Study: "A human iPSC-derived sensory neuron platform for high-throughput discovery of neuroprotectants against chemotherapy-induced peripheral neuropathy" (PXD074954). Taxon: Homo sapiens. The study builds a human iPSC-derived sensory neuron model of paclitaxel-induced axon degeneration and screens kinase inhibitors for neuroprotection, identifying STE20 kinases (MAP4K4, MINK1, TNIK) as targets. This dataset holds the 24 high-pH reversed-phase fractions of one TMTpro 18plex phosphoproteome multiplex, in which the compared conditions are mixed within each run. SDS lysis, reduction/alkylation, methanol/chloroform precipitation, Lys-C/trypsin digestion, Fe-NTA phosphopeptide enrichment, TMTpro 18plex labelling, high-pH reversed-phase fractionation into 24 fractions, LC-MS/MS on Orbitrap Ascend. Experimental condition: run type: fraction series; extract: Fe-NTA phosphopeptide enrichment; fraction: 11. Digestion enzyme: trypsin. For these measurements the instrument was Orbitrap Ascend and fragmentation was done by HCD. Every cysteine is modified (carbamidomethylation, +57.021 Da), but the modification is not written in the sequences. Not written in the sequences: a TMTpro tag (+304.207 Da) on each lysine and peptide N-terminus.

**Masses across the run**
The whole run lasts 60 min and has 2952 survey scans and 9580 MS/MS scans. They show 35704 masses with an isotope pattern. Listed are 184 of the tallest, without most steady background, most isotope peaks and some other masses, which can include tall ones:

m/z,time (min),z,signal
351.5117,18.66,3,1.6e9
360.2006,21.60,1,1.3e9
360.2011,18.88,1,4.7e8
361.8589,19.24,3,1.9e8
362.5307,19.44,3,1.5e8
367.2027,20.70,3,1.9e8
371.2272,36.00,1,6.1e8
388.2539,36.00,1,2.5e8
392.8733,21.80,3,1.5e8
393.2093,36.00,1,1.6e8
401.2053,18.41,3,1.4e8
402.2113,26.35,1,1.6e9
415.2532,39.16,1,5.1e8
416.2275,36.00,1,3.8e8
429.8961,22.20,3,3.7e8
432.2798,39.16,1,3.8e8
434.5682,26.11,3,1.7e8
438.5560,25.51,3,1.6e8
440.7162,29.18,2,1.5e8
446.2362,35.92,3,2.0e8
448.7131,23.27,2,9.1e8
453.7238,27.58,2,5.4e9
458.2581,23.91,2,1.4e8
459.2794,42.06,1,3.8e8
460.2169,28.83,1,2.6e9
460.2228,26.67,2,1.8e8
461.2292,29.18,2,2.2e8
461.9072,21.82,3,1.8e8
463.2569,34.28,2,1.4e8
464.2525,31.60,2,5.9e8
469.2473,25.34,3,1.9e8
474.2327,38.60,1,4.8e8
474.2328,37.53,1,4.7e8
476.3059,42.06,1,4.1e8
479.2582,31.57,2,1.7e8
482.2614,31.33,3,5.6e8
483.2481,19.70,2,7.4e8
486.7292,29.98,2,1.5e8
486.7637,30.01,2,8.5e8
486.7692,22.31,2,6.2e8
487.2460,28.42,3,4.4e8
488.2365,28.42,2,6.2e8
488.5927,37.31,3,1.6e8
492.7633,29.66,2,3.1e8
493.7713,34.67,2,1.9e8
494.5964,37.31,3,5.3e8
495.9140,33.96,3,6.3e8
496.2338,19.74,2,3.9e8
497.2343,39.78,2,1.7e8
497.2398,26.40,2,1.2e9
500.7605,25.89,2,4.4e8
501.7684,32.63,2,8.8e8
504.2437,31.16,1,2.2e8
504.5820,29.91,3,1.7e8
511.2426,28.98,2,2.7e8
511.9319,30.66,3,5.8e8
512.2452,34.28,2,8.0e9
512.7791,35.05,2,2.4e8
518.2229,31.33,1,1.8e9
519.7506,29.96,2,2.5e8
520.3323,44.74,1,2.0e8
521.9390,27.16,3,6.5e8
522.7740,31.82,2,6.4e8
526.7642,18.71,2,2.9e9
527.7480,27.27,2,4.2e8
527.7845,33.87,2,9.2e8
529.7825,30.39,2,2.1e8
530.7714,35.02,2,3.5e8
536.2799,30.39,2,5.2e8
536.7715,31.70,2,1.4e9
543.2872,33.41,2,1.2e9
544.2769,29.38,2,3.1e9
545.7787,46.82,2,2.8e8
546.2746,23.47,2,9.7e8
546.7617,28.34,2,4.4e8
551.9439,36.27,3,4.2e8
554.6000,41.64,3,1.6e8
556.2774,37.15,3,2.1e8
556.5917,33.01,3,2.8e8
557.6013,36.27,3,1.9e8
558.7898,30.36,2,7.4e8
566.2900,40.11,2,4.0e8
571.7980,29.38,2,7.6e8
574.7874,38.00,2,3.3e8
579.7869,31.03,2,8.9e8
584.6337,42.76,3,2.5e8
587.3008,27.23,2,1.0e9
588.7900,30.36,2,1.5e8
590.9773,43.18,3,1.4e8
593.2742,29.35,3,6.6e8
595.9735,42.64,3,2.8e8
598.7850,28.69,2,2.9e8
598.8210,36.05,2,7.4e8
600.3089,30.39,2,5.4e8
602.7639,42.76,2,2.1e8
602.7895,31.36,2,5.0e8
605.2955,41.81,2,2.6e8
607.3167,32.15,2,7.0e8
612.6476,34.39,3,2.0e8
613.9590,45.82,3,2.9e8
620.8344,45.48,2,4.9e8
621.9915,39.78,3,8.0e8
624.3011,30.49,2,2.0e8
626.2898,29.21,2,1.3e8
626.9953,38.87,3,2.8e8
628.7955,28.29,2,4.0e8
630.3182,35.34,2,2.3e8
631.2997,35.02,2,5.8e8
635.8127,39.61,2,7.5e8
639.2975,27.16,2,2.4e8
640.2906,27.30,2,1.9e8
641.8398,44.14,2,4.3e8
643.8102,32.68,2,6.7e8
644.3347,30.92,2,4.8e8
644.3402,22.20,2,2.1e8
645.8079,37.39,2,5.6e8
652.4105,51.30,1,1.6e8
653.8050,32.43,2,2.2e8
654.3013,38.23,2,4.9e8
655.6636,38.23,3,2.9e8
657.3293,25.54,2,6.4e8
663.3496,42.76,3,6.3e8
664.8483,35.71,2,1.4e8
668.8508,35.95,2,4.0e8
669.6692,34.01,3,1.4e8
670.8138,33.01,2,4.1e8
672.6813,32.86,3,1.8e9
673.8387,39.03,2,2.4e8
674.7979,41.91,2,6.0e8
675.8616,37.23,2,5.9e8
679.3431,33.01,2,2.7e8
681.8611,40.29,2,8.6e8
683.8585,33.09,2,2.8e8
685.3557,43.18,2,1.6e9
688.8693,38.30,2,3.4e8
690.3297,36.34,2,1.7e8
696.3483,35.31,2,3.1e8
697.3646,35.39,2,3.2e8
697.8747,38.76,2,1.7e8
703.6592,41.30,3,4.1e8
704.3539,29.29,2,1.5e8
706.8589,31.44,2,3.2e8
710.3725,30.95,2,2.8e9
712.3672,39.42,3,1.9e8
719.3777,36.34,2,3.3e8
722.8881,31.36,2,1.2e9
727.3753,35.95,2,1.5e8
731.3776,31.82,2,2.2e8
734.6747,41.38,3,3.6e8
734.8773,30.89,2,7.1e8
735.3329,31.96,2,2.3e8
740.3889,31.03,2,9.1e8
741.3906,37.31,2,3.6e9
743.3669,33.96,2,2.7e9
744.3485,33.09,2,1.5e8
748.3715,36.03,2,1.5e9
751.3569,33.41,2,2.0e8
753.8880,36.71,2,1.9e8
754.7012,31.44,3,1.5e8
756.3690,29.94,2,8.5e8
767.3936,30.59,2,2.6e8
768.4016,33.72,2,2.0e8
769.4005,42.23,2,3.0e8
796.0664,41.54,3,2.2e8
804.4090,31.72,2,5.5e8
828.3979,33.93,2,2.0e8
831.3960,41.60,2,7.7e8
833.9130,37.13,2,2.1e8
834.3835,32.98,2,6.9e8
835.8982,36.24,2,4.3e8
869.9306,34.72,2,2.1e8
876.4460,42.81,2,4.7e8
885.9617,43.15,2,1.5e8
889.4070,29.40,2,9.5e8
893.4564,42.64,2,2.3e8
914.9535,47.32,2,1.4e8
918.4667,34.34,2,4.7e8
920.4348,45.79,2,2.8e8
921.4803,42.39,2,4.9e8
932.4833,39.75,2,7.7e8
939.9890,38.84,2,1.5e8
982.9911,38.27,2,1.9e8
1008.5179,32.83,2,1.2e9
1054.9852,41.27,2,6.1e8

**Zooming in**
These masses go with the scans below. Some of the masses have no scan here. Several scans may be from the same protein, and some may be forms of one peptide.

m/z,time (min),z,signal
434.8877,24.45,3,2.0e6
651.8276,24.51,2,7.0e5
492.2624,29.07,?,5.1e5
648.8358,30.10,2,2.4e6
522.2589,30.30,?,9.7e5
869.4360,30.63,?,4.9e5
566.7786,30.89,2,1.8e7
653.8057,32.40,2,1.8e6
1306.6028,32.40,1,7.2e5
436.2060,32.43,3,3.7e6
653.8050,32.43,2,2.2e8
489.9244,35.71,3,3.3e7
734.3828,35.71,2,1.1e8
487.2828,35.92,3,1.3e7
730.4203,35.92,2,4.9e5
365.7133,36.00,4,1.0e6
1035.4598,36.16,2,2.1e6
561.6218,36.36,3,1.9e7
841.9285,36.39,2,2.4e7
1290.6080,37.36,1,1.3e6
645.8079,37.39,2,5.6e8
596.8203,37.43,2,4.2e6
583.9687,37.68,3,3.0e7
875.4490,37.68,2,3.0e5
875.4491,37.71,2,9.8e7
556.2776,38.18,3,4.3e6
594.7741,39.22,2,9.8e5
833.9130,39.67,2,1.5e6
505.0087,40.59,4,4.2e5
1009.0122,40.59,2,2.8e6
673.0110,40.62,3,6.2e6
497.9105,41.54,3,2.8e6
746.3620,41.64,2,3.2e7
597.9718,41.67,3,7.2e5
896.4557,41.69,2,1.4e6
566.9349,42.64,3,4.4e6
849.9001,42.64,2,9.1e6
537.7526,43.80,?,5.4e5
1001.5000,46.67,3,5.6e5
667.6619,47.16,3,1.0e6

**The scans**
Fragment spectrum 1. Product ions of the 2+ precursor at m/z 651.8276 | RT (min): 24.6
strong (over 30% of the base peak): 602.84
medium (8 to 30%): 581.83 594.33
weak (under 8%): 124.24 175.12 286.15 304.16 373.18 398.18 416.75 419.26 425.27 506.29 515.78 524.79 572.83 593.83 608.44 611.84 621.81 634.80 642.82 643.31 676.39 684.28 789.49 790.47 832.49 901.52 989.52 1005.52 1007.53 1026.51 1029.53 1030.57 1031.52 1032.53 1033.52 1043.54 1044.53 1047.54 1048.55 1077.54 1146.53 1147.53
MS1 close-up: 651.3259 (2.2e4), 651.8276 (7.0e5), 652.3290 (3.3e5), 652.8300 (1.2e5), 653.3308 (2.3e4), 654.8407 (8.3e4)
Interpretation: NSLGRS(+79.97)ER, 99%
What each peak is: 175.12 y1; 286.15 y2-H2O; 304.16 y2; 373.18 y3-H3PO4; 416.75 b5++; 419.26 b1; 506.29 b2; 515.78 b7-H3PO4++; 602.84 precursor-H3PO4++; 642.82 precursor-H2O++; 643.31 precursor-NH3++; 676.39 b4; 684.28 y5; 832.49 b5; 901.52 b6-H3PO4; 1030.57 b7-H3PO4

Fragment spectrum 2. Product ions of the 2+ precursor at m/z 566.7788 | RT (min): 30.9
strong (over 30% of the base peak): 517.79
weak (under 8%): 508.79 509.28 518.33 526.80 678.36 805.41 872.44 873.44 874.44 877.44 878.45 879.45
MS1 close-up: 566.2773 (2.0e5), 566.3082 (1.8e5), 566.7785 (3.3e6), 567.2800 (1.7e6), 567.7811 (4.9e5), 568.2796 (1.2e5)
Interpretation: not identified

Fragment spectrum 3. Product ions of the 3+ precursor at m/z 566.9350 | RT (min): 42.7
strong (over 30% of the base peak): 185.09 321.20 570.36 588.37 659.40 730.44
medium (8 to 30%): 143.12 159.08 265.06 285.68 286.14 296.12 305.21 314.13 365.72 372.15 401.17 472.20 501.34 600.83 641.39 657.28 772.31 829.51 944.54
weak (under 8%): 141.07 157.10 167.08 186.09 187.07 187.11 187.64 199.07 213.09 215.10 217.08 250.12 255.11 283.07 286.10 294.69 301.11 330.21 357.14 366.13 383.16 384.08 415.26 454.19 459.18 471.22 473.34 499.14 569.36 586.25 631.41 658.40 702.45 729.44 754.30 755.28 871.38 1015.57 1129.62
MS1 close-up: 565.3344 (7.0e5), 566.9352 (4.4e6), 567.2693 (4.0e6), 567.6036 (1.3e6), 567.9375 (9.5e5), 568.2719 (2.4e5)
Interpretation: PVSAAVDANASES(+79.97)P, 99%
What each peak is: 141.07 internal SA-H2O; 159.08 internal SA; 185.09 y2-H3PO4; 186.09 internal AN; 187.07 internal DA; 187.11 internal VS; 199.07 internal SE-H2O; 215.10 internal VD; 217.08 internal SE; 265.06 y2-H2O; 283.07 y2; 286.14 internal AVD; 301.11 internal DAN; 305.21 whole tag; 314.13 y3-H3PO4; 372.15 internal DANA; 384.08 internal SES(+79.97); 401.17 y4-H3PO4; 472.20 y5-H3PO4; 473.34 a2; 499.14 y4; 501.34 b2; 570.36 b3-H2O; 586.25 y6-H3PO4; 588.37 b3; 631.41 a4; 641.39 b4-H2O; 657.28 y7-H3PO4; 659.40 b4; 702.45 a5; 730.44 b5; 772.31 y8-H3PO4; 829.51 b6; 871.38 y9-H3PO4; 944.54 b7; 1015.57 b8; 1129.62 b9

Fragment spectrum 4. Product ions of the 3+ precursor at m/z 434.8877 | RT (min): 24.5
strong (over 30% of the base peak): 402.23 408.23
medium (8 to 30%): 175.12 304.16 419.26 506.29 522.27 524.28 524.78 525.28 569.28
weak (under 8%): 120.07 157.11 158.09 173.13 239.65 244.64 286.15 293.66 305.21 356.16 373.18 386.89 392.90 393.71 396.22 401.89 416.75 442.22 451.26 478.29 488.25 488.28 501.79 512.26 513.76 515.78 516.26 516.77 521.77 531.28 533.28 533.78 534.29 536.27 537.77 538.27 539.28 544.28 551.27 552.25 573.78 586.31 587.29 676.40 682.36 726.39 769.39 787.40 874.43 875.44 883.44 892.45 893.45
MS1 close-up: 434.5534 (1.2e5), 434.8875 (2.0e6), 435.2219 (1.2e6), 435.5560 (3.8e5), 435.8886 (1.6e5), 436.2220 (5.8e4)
Same neutral mass as scan 1, at another charge and at about the same time. The peaks in common include that scan's b1, b2, b4, b5++, y1 and y2.
Interpretation: NSLGRS(+79.97)ER, 99%
What each peak is: 157.11 y1-H2O; 158.09 y1-NH3; 175.12 y1; 286.15 y2-H2O; 293.66 y5-H3PO4++; 304.16 y2; 305.21 whole tag; 373.18 y3-H3PO4; 393.71 y7-H3PO4++; 402.23 precursor-H3PO4+++; 416.75 b5++; 419.26 b1; 451.26 b6-H3PO4++; 478.29 a2; 488.28 b2-H2O; 506.29 b2; 515.78 b7-H3PO4++; 586.31 y5-H3PO4; 676.40 b4

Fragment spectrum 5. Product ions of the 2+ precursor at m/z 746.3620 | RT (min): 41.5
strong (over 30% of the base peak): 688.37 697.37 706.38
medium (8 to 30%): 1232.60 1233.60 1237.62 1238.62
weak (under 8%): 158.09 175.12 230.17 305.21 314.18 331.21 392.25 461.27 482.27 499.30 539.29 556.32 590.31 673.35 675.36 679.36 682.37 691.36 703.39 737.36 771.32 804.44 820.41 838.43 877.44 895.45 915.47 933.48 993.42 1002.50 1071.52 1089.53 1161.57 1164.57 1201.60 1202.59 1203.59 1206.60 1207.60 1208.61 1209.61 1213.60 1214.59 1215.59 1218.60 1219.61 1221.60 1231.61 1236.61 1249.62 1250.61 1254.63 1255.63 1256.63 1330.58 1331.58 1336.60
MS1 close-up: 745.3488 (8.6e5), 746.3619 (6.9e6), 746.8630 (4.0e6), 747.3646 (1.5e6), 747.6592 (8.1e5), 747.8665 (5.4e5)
Interpretation: SS(+79.97)ETFGPAGVR, 98%
What each peak is: 158.09 y1-NH3; 175.12 y1; 305.21 whole tag; 314.18 y3-NH3; 331.21 y3; 392.25 b1; 461.27 b2-H3PO4; 482.27 y5-NH3; 499.30 y5; 539.29 y6-NH3; 556.32 y6; 590.31 b3-H3PO4; 691.36 b4-H3PO4; 697.37 precursor-H3PO4++; 703.39 y7; 737.36 precursor-H2O++; 771.32 b4-H2O; 804.44 y8; 838.43 b5-H3PO4; 895.45 b6-H3PO4; 915.47 y9-H2O; 933.48 y9; 993.42 b6; 1002.50 y10-H3PO4

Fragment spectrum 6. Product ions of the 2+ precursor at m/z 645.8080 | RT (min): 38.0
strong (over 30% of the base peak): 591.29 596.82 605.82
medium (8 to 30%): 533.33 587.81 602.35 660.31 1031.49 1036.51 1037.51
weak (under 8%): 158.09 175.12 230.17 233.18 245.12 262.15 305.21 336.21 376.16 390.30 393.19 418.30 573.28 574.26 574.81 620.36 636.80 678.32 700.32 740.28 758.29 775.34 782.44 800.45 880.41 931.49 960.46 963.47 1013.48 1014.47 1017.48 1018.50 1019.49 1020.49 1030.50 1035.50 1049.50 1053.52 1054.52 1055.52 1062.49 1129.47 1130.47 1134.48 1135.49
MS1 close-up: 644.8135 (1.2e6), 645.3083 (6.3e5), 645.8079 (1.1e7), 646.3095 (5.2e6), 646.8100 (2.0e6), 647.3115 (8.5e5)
Interpretation: LDS(+79.97)PTMSR, 99%
What each peak is: 158.09 y1-NH3; 175.12 y1; 245.12 y2-NH3; 262.15 y2; 305.21 whole tag; 376.16 y3-NH3; 390.30 a1; 393.19 y3; 418.30 b1; 533.33 b2; 573.28 y5-H2O; 574.26 y5-NH3; 591.29 y5; 596.82 precursor-H3PO4++; 602.35 b3-H3PO4; 636.80 precursor-H2O++; 660.31 y6-H3PO4; 700.32 b3; 740.28 y6-H2O; 758.29 y6; 775.34 y7-H3PO4; 800.45 b5-H3PO4; 880.41 b5-H2O; 931.49 b6-H3PO4

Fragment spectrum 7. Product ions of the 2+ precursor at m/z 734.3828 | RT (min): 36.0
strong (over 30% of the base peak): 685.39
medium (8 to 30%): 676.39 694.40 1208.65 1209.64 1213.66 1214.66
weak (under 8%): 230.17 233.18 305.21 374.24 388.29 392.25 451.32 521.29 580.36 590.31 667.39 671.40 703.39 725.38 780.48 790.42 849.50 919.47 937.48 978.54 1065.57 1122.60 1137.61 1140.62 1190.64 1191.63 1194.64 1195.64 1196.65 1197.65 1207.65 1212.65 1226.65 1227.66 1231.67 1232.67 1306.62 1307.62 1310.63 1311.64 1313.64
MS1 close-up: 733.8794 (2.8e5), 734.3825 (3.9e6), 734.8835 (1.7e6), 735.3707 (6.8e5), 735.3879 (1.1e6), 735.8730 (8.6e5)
Interpretation: SES(+79.97)LSEK, 99%
What each peak is: 305.21 whole tag; 392.25 b1; 451.32 y1; 521.29 b2; 580.36 y2; 590.31 b3-H3PO4; 667.39 y3; 685.39 precursor-H3PO4++; 703.39 b4-H3PO4; 725.38 precursor-H2O++; 780.48 y4; 790.42 b5-H3PO4; 849.50 y5-H3PO4; 919.47 b6-H3PO4; 978.54 y6-H3PO4

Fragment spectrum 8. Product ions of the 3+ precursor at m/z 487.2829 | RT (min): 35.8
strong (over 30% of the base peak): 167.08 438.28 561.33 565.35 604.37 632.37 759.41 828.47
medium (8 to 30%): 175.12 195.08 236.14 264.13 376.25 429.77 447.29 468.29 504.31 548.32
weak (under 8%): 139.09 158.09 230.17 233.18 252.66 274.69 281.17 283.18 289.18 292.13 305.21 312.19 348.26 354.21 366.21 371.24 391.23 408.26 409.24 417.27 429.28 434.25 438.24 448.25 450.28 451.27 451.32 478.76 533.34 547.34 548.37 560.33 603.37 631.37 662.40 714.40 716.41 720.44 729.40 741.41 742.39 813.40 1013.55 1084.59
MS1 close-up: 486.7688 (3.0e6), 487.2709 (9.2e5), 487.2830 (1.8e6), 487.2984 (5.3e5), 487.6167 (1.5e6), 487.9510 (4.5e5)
Interpretation: AAGGAPS(-18.01)PPPPVR, 90%
What each peak is: 139.09 internal PS(-18.01)-CO; 158.09 y1-NH3; 167.08 internal PS(-18.01); 175.12 y1; 264.13 internal PS(-18.01)P; 283.18 y5++; 305.21 whole tag; 348.26 a1; 354.21 y3-NH3; 366.21 y7++; 371.24 y3; 376.25 b1; 391.23 internal PPPV; 429.28 b2-H2O; 447.29 b2; 450.28 y4-H2O; 451.27 y4-NH3; 468.29 y4; 504.31 b3; 533.34 a4; 548.32 y5-NH3; 561.33 b4; 565.35 y5; 604.37 a5; 632.37 b5; 662.40 y6; 714.40 y7-NH3; 828.47 y8; 1013.55 y11; 1084.59 y12

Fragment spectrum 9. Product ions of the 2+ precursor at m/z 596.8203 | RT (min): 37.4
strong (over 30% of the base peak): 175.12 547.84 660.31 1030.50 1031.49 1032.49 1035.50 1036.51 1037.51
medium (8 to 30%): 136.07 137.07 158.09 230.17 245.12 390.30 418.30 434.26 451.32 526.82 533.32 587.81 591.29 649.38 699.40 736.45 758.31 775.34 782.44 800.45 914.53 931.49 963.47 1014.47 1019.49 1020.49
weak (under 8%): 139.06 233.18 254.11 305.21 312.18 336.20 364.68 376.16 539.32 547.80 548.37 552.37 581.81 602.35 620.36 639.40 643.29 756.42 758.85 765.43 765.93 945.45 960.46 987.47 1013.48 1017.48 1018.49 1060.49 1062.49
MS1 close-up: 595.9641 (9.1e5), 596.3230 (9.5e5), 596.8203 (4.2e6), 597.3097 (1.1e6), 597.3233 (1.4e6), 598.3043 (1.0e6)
Relative to scan 6, the neutral mass is about 97.98 Da lighter. Shared peaks include that scan's b1, b2, y1 and y5. Shifted by that mass: scan 6's b3 to 602.35, y6 to 660.31.
Interpretation: LDS(-18.01)PTMSR, 75% / LDSPT(-18.01)MSR, 15%
What each peak is, taking the likeliest candidate: 158.09 y1-NH3; 175.12 y1; 245.12 y2-NH3; 305.21 whole tag; 376.16 y3-NH3; 390.30 a1; 418.30 b1; 533.32 b2; 587.81 precursor-H2O++; 591.29 y5; 602.35 b3; 643.29 y6-NH3; 660.31 y6; 699.40 b4; 758.31 y7-NH3; 775.34 y7; 782.44 b5-H2O; 800.45 b5; 931.49 b6

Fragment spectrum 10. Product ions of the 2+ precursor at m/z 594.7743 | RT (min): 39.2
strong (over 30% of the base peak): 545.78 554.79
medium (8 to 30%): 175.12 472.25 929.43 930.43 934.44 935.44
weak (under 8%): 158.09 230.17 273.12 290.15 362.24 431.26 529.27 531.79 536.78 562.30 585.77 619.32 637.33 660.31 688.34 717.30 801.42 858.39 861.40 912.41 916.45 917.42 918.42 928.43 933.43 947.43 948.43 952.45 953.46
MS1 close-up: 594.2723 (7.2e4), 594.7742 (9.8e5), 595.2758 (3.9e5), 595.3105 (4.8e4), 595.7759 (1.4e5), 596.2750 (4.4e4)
Interpretation: GS(+79.97)PCLDR, 99%
What each peak is: 158.09 y1-NH3; 175.12 y1; 273.12 y2-NH3; 290.15 y2; 362.24 b1; 431.26 b2-H3PO4; 545.78 precursor-H3PO4++; 585.77 precursor-H2O++; 660.31 y5; 688.34 b4-H3PO4; 801.42 b5-H3PO4; 916.45 b6-H3PO4

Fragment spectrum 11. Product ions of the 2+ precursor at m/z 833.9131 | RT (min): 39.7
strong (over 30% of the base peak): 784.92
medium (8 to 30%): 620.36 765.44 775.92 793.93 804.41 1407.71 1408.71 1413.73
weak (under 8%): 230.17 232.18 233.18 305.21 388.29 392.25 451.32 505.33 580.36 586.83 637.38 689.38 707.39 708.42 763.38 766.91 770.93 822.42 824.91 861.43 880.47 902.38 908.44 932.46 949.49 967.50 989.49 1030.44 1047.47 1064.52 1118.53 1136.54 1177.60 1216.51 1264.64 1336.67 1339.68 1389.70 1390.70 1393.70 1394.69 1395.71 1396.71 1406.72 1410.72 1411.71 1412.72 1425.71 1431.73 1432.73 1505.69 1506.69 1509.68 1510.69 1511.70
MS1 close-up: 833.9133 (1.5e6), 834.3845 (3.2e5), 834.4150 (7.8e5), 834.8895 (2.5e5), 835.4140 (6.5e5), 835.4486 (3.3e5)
Interpretation: SLDS(+79.97)N(+0.98)GAGEK, 90%
What each peak is: 305.21 whole tag; 392.25 b1; 451.32 y1; 505.33 b2; 580.36 y2; 620.36 b3; 637.38 y3; 689.38 b4-H3PO4; 708.42 y4; 765.44 y5; 784.92 precursor-H3PO4++; 804.41 b5-H3PO4; 824.91 precursor-H2O++; 861.43 b6-H3PO4; 880.47 y6; 902.38 b5; 932.46 b7-H3PO4; 949.49 y7-H3PO4; 989.49 b8-H3PO4; 1030.44 b7; 1047.47 y7; 1064.52 y8-H3PO4; 1118.53 b9-H3PO4; 1177.60 y9-H3PO4; 1216.51 b9

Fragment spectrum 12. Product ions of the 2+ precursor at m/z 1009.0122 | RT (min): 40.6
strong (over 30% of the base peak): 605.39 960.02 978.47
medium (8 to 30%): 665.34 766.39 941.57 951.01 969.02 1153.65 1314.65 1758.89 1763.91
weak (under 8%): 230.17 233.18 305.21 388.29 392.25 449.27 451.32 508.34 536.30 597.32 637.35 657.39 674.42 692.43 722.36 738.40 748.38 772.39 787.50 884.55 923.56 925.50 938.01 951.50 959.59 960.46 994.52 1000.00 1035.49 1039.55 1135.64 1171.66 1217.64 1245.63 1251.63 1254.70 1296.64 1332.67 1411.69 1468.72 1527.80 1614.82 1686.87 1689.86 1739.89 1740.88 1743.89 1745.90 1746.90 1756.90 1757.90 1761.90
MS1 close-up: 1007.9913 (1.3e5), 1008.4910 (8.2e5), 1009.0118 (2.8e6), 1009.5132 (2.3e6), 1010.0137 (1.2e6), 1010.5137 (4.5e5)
Interpretation: SGSETPDGPLS(+79.97)PGK, 99%
What each peak is: 305.21 whole tag; 392.25 b1; 449.27 b2; 451.32 y1; 508.34 y2; 536.30 b3; 605.39 y3; 637.35 a4; 665.34 b4; 674.42 y4-H3PO4; 738.40 a5; 748.38 b5-H2O; 766.39 b5; 772.39 y4; 787.50 y5-H3PO4; 884.55 y6-H3PO4; 941.57 y7-H3PO4; 960.02 precursor-H3PO4++; 960.46 b7-H2O; 978.47 b7; 1000.00 precursor-H2O++; 1035.49 b8; 1039.55 y7; 1153.65 y9-H3PO4; 1217.64 a10; 1245.63 b10; 1251.63 y9; 1254.70 y10-H3PO4; 1314.65 b11-H3PO4; 1411.69 b12-H3PO4; 1468.72 b13-H3PO4; 1527.80 y13-H3PO4

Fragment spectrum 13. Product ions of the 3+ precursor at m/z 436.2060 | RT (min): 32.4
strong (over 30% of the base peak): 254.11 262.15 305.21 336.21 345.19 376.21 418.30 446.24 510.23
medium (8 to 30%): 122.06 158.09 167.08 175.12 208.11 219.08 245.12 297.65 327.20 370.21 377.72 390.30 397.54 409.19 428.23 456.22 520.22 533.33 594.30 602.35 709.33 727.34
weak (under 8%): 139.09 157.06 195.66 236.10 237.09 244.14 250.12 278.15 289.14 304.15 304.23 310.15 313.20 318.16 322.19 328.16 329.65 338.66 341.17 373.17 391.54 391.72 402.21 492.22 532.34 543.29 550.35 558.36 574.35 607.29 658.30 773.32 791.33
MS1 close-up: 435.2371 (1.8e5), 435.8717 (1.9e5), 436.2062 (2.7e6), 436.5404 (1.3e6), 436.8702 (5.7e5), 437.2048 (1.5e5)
Compared with scan 6, the neutral mass is about 15.99 Da heavier. Recurring here: that scan's b1, b2, y1 and y2. Shifted by that mass: that scan's y3 to 409.19, y5 to 607.29.
Interpretation: LDS(+79.97)PTM(+15.99)SR, 99%
What each peak is: 158.09 y1-NH3; 175.12 y1; 244.14 y2-H2O; 245.12 y2-NH3; 262.15 y2; 304.15 y5++; 305.21 whole tag; 338.66 y6-H3PO4++; 345.19 y3-CH4SO; 390.30 a1; 409.19 y3; 418.30 b1; 446.24 y4-CH4SO; 492.22 y4-H2O; 510.23 y4; 533.33 b2; 543.29 y5-CH4SO; 602.35 b3-H3PO4; 607.29 y5; 791.33 y7-H3PO4

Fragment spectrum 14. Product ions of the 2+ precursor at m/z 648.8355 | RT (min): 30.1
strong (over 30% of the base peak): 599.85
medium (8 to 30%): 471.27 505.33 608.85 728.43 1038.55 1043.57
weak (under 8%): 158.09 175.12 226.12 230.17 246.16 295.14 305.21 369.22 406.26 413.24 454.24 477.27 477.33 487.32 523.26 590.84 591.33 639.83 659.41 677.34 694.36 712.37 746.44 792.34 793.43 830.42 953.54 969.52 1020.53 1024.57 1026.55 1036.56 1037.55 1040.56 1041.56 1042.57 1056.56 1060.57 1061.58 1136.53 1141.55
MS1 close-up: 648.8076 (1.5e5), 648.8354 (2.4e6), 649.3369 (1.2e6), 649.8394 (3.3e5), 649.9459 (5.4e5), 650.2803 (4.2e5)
Interpretation: TVPGS(+79.97)PQAR, 99%
What each peak is: 158.09 y1-NH3; 175.12 y1; 226.12 internal PQ; 246.16 y2; 305.21 whole tag; 406.26 b1; 454.24 y4-NH3; 471.27 y4; 477.33 a2; 487.32 b2-H2O; 505.33 b2; 599.85 precursor-H3PO4++; 639.83 precursor-H2O++; 659.41 b4; 694.36 y7-H3PO4; 728.43 b5-H3PO4; 792.34 y7; 793.43 y8-H3PO4; 953.54 b7-H3PO4; 1024.57 b8-H3PO4

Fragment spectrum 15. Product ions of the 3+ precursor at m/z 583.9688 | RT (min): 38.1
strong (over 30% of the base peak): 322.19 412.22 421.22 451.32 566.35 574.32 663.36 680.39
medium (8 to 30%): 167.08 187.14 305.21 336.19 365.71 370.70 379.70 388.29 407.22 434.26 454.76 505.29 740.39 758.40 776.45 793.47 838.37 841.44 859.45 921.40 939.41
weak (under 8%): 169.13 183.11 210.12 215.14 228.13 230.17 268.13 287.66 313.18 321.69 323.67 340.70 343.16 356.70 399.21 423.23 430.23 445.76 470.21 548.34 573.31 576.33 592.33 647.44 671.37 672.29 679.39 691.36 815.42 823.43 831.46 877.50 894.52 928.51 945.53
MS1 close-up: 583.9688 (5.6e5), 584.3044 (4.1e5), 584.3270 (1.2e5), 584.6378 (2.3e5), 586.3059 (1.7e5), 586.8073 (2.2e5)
Interpretation: EAS(+79.97)PSTLNDK, 99%
What each peak is: 187.14 internal TL-CO; 215.14 internal TL; 228.13 internal LN; 305.21 whole tag; 340.70 y3++; 343.16 internal LND; 434.26 b1; 451.32 y1; 505.29 b2; 548.34 y2-H2O; 566.35 y2; 574.32 b3-H3PO4; 663.36 y3-NH3; 671.37 b4-H3PO4; 672.29 b3; 680.39 y3; 758.40 b5-H3PO4; 776.45 y4-NH3; 793.47 y4; 838.37 b5-H2O; 859.45 b6-H3PO4; 877.50 y5-NH3; 894.52 y5; 939.41 b6-H2O

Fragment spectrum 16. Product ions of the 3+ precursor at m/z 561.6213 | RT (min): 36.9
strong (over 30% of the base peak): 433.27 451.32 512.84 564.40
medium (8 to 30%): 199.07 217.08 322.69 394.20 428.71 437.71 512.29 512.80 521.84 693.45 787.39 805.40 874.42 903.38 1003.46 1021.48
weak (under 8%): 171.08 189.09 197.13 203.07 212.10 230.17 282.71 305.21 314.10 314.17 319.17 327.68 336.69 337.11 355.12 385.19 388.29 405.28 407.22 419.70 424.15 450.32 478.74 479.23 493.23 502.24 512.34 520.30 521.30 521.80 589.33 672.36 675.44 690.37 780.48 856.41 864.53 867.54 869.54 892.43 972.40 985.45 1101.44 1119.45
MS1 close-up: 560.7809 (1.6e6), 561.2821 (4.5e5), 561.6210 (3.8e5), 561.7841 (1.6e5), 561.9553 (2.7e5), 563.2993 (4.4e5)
Interpretation: QSS(+79.97)TDSELK, 90% / QSST(+79.97)DSELK, 5%
What each peak is, taking the likeliest candidate: 189.09 internal TD-CO; 199.07 internal TD-H2O; 203.07 internal DS; 217.08 internal TD; 282.71 y2++; 305.21 whole tag; 405.28 a1; 433.27 b1; 451.32 y1; 520.30 b2; 564.40 y2; 589.33 b3-H3PO4; 675.44 y3-H2O; 690.37 b4-H3PO4; 693.45 y3; 780.48 y4; 805.40 b5-H3PO4; 892.43 b6-H3PO4; 903.38 b5; 972.40 b6-H2O; 1021.48 b7-H3PO4; 1101.44 b7-H2O; 1119.45 b7

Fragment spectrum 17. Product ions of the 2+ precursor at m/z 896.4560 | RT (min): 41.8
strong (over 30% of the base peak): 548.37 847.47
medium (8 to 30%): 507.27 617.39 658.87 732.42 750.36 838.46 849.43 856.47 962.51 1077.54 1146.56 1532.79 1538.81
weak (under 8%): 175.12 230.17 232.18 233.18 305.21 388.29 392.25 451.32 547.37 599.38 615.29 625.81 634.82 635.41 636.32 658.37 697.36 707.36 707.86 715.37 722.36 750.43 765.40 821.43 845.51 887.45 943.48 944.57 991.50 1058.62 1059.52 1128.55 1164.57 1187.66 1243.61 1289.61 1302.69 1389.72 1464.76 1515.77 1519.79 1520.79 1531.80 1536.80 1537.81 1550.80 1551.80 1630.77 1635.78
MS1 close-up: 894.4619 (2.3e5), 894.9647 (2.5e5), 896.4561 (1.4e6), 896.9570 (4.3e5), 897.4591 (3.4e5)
Interpretation: SDENVLDS(+79.97)PK, 99%
What each peak is: 305.21 whole tag; 392.25 b1; 451.32 y1; 507.27 b2; 548.37 y2; 617.39 y3-H3PO4; 636.32 b3; 697.36 y3-H2O; 715.37 y3; 722.36 a4; 732.42 y4-H3PO4; 750.36 b4; 821.43 a5; 845.51 y5-H3PO4; 847.47 precursor-H3PO4++; 849.43 b5; 887.45 precursor-H2O++; 943.48 y5; 944.57 y6-H3PO4; 962.51 b6; 1058.62 y7-H3PO4; 1059.52 b7-H2O; 1077.54 b7; 1146.56 b8-H3PO4; 1187.66 y8-H3PO4; 1243.61 b9-H3PO4; 1302.69 y9-H3PO4

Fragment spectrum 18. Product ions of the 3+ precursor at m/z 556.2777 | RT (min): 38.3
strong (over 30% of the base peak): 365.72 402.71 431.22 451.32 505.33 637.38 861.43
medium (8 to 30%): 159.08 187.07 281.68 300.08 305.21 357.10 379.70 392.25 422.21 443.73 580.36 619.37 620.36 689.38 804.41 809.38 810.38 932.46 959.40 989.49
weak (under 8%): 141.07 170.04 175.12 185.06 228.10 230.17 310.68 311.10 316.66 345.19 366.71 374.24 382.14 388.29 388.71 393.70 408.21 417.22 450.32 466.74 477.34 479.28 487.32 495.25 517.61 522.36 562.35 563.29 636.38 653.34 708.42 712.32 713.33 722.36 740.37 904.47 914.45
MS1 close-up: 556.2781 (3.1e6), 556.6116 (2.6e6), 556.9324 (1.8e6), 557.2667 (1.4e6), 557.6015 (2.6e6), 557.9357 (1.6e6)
Same neutral mass as scan 11, in a different charge state. The peaks in common include scan 11's b1, b2, b3, y1, y2, y3 and y4.
Interpretation: SLDS(+79.97)N(+0.98)GAGEK, 90%
What each peak is: 159.08 internal GE-CO; 187.07 internal GE; 281.68 y2-H2O++; 305.21 whole tag; 310.68 y3-NH3++; 392.25 b1; 451.32 y1; 477.34 a2; 487.32 b2-H2O; 505.33 b2; 562.35 y2-H2O; 580.36 y2; 619.37 y3-H2O; 620.36 b3; 637.38 y3; 689.38 b4-H3PO4; 708.42 y4; 804.41 b5-H3PO4; 861.43 b6-H3PO4; 932.46 b7-H3PO4; 959.40 b6; 989.49 b8-H3PO4

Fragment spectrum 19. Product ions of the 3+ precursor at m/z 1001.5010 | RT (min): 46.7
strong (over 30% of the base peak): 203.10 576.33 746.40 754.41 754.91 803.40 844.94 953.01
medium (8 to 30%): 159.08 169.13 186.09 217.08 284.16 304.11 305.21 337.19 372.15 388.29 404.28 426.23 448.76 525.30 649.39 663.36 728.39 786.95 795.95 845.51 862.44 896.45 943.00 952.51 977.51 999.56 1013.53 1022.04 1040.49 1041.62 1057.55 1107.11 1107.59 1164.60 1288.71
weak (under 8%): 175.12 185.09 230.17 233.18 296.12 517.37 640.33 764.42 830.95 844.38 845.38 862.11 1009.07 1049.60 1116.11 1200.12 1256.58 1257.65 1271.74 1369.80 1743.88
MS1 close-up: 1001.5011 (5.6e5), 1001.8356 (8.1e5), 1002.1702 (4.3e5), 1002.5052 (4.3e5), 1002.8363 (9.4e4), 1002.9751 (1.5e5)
Interpretation: VGDST(+79.97)PVSEKPVSAAVDANASESP, 98%
What each peak is: 159.08 internal SA; 185.09 y2-H2O; 186.09 internal AN; 203.10 y2; 217.08 internal SE; 284.16 internal PVS; 304.11 internal SES; 305.21 whole tag; 372.15 internal DANA; 404.28 b1; 426.23 internal PVSAA; 525.30 internal PVSAAV; 576.33 b3; 649.39 internal SEK; 663.36 b4; 746.40 b5-H3PO4; 795.95 b10-H3PO4++; 844.38 b5; 844.94 b10++; 845.51 internal PVSEK; 943.00 b12++; 977.51 b13-H2O++; 1013.53 b14-NH3++; 1022.04 b14++; 1040.49 b7; 1057.55 b15++; 1164.60 b17++; 1200.12 b18++; 1256.58 b9

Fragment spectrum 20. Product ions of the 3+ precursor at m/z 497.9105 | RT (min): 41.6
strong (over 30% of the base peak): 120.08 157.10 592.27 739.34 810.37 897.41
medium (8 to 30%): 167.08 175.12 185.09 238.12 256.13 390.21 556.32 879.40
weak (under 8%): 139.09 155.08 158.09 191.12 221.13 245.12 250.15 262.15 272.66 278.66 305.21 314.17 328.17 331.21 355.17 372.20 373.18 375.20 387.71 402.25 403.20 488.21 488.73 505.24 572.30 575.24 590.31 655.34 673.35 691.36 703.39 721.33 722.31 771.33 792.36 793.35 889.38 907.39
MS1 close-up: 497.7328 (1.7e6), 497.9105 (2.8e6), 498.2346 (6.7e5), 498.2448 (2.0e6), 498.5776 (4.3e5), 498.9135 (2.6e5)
The same neutral mass as scan 5, at another charge and at about the same time. The peaks in common include that scan's y1, y3, y6 and y7.
Interpretation: SS(+79.97)ETFGPAGVR, 60% / S(+79.97)SETFGPAGVR, 35%
What each peak is, taking the likeliest candidate: 120.08 immonium F; 158.09 y1-NH3; 175.12 y1; 250.15 y5++; 278.66 y6++; 305.21 whole tag; 331.21 y3; 402.25 y4; 556.32 y6; 590.31 b3-H3PO4; 691.36 b4-H3PO4; 703.39 y7; 771.33 b4-H2O

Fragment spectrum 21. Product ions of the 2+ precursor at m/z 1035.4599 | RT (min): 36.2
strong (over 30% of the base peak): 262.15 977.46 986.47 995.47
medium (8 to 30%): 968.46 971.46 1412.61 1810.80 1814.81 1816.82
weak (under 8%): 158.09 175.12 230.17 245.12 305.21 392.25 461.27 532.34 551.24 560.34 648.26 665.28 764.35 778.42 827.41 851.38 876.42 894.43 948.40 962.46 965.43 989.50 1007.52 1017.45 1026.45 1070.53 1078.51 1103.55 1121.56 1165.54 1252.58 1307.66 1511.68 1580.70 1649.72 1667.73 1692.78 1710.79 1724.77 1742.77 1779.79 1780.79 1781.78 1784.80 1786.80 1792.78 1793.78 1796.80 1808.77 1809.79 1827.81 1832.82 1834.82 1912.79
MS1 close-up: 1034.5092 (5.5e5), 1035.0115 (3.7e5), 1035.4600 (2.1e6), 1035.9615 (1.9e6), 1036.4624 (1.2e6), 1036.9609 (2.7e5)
Interpretation: SS(+79.97)VCSSLNSVNSSDSR, 98%
What each peak is: 158.09 y1-NH3; 175.12 y1; 245.12 y2-NH3; 262.15 y2; 305.21 whole tag; 392.25 b1; 461.27 b2-H3PO4; 551.24 y5; 560.34 b3-H3PO4; 648.26 y6-NH3; 665.28 y6; 764.35 y7; 851.38 y8; 894.43 b6-H3PO4; 948.40 y9-NH3; 965.43 y9; 986.47 precursor-H3PO4++; 1007.52 b7-H3PO4; 1026.45 precursor-H2O++; 1078.51 y10; 1121.56 b8-H3PO4; 1165.54 y11; 1252.58 y12; 1307.66 b10-H3PO4; 1412.61 y13; 1511.68 y14; 1580.70 y15-H3PO4; 1710.79 b14-H3PO4; 1808.77 b14

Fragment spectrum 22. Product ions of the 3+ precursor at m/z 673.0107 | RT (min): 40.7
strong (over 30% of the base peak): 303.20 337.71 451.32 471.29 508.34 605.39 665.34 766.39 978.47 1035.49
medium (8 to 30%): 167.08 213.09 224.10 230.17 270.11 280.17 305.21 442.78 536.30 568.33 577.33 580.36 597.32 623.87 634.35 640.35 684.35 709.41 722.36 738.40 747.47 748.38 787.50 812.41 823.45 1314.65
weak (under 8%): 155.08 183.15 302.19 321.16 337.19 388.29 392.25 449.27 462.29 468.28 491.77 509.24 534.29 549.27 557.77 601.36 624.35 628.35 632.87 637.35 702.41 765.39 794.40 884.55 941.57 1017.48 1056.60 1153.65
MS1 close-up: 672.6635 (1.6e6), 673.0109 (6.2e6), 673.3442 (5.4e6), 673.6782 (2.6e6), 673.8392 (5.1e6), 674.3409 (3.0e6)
Same neutral mass as scan 12, at another charge and at about the same time. The peaks in common include scan 12's b3, b4, b5, b7, b8, y1, y2 and y3.
Interpretation: SGSETPDGPLS(+79.97)PGK, 99%
What each peak is: 155.08 internal GP; 213.09 internal PD; 270.11 internal PDG; 303.20 y3++; 305.21 whole tag; 337.71 y4-H3PO4++; 392.25 b1; 442.78 y6-H3PO4++; 449.27 b2; 451.32 y1; 471.29 y7-H3PO4++; 491.77 y6++; 508.34 y2; 536.30 b3; 577.33 y9-H3PO4++; 605.39 y3; 637.35 a4; 640.35 precursor-H3PO4+++; 665.34 b4; 738.40 a5; 748.38 b5-H2O; 766.39 b5; 787.50 y5-H3PO4; 884.55 y6-H3PO4; 941.57 y7-H3PO4; 978.47 b7; 1017.48 b8-H2O; 1035.49 b8; 1056.60 y8-H3PO4; 1153.65 y9-H3PO4; 1314.65 b11-H3PO4

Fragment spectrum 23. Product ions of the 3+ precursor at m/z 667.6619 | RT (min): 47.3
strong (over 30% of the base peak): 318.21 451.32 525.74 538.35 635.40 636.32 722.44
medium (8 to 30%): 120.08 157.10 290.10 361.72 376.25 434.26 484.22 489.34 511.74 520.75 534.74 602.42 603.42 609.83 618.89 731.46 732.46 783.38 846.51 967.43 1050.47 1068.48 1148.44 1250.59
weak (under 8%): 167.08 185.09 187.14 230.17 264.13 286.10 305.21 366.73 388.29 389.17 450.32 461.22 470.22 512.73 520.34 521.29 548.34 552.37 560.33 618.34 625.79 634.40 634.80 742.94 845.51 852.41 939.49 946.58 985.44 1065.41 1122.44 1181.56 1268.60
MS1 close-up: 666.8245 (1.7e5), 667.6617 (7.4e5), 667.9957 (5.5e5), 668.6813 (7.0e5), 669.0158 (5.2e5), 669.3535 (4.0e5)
Interpretation: ESDFS(+79.97)DTLSPSK, 98%
What each peak is: 120.08 immonium F; 157.10 internal SP-CO; 167.08 internal SP-H2O; 185.09 internal SP; 305.21 whole tag; 318.21 y3++; 361.72 y4++; 434.26 b1; 451.32 y1; 520.34 y2-H2O; 521.29 b2; 538.35 y2; 635.40 y3; 636.32 b3; 722.44 y4; 783.38 b4; 852.41 b5-H3PO4; 967.43 b6-H3PO4; 1065.41 b6; 1068.48 b7-H3PO4; 1148.44 b7-H2O; 1181.56 b8-H3PO4; 1268.60 b9-H3PO4

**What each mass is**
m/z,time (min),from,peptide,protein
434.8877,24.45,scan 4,NSLGRS(+79.97)ER,BLTP1
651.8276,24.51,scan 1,NSLGRS(+79.97)ER,BLTP1
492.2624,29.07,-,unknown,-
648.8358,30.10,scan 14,TVPGS(+79.97)PQAR,TNS1
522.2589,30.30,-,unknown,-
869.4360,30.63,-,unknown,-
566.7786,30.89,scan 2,unknown,-
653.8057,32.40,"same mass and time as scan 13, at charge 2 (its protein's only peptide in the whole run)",LDS(+79.97)PTM(+15.99)SR,SLC9A1 (rests on one peptide)
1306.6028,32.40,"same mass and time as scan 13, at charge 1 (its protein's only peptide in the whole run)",LDS(+79.97)PTM(+15.99)SR,SLC9A1 (rests on one peptide)
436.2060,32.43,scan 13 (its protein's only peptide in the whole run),LDS(+79.97)PTM(+15.99)SR,SLC9A1 (rests on one peptide)
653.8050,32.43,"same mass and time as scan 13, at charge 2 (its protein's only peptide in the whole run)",LDS(+79.97)PTM(+15.99)SR,SLC9A1 (rests on one peptide)
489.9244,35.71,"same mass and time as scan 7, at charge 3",SES(+79.97)LSEK,SYNPO2
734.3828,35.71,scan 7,SES(+79.97)LSEK,SYNPO2
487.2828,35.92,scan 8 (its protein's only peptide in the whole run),AAGGAPS(-18.01)PPPPVR,TBC1D10B (rests on one peptide)
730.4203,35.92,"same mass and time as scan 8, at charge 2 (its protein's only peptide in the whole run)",AAGGAPS(-18.01)PPPPVR,TBC1D10B (rests on one peptide)
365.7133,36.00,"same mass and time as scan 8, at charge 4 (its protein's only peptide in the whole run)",AAGGAPS(-18.01)PPPPVR,TBC1D10B (rests on one peptide)
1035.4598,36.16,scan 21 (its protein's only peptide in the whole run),SS(+79.97)VCSSLNSVNSSDSR,MTSS1 (rests on one peptide)
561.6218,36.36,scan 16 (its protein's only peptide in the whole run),QSS(+79.97)TDSELK (site uncertain),R3HDM2 (rests on one peptide)
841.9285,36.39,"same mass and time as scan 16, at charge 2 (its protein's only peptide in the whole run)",QSS(+79.97)TDSELK (site uncertain),R3HDM2 (rests on one peptide)
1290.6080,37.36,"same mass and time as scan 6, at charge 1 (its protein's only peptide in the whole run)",LDS(+79.97)PTMSR,SLC9A1 (rests on one peptide)
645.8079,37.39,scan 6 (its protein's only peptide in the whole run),LDS(+79.97)PTMSR,SLC9A1 (rests on one peptide)
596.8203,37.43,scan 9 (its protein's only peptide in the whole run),LDS(-18.01)PTMSR (site uncertain),SLC9A1 (rests on one peptide)
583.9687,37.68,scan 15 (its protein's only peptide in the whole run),EAS(+79.97)PSTLNDK,ATXN1 (rests on one peptide)
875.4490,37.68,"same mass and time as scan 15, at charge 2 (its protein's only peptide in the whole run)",EAS(+79.97)PSTLNDK,ATXN1 (rests on one peptide)
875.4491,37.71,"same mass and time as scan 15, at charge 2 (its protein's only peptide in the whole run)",EAS(+79.97)PSTLNDK,ATXN1 (rests on one peptide)
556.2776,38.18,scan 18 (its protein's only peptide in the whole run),SLDS(+79.97)N(+0.98)GAGEK,BCL2L13 (rests on one peptide)
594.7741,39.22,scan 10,GS(+79.97)PCLDR,TNS1
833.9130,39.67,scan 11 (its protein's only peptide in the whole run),SLDS(+79.97)N(+0.98)GAGEK,BCL2L13 (rests on one peptide)
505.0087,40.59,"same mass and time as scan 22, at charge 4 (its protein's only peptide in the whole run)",SGSETPDGPLS(+79.97)PGK,MGA (rests on one peptide)
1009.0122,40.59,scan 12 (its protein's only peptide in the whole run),SGSETPDGPLS(+79.97)PGK,MGA (rests on one peptide)
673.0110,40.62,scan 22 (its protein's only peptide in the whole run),SGSETPDGPLS(+79.97)PGK,MGA (rests on one peptide)
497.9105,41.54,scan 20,SS(+79.97)ETFGPAGVR (site uncertain),BLTP1
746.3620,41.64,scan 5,SS(+79.97)ETFGPAGVR,BLTP1
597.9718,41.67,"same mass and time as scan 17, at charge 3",SDENVLDS(+79.97)PK,BLTP1
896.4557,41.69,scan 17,SDENVLDS(+79.97)PK,BLTP1
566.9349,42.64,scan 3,PVSAAVDANASES(+79.97)P,GORASP2
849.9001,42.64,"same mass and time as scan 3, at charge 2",PVSAAVDANASES(+79.97)P,GORASP2
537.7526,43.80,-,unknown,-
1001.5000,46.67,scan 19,VGDST(+79.97)PVSEKPVSAAVDANASESP,GORASP2
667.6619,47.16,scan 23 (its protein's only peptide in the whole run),ESDFS(+79.97)DTLSPSK,SLMAP (rests on one peptide)

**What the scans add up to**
- Scans 1, 4, 5, 17 and 20: 3 peptides of Bridge-like lipid transfer protein family member 1 (BLTP1, Q2LD37). These scans cover residues 1348-1357, 2656-2663 and 2726-2736 of its 5005 residues.
- Scans 3 and 19: 2 peptides of Golgi reassembly-stacking protein 2 (GORASP2, Q9H8Y8). These scans cover residues 429-452 of its 452 residues.
- Scans 10 and 14: 2 peptides of Tensin-1 (TNS1, Q9HBL0). These scans cover residues 1277-1285 and 1417-1423 of its 1839 residues.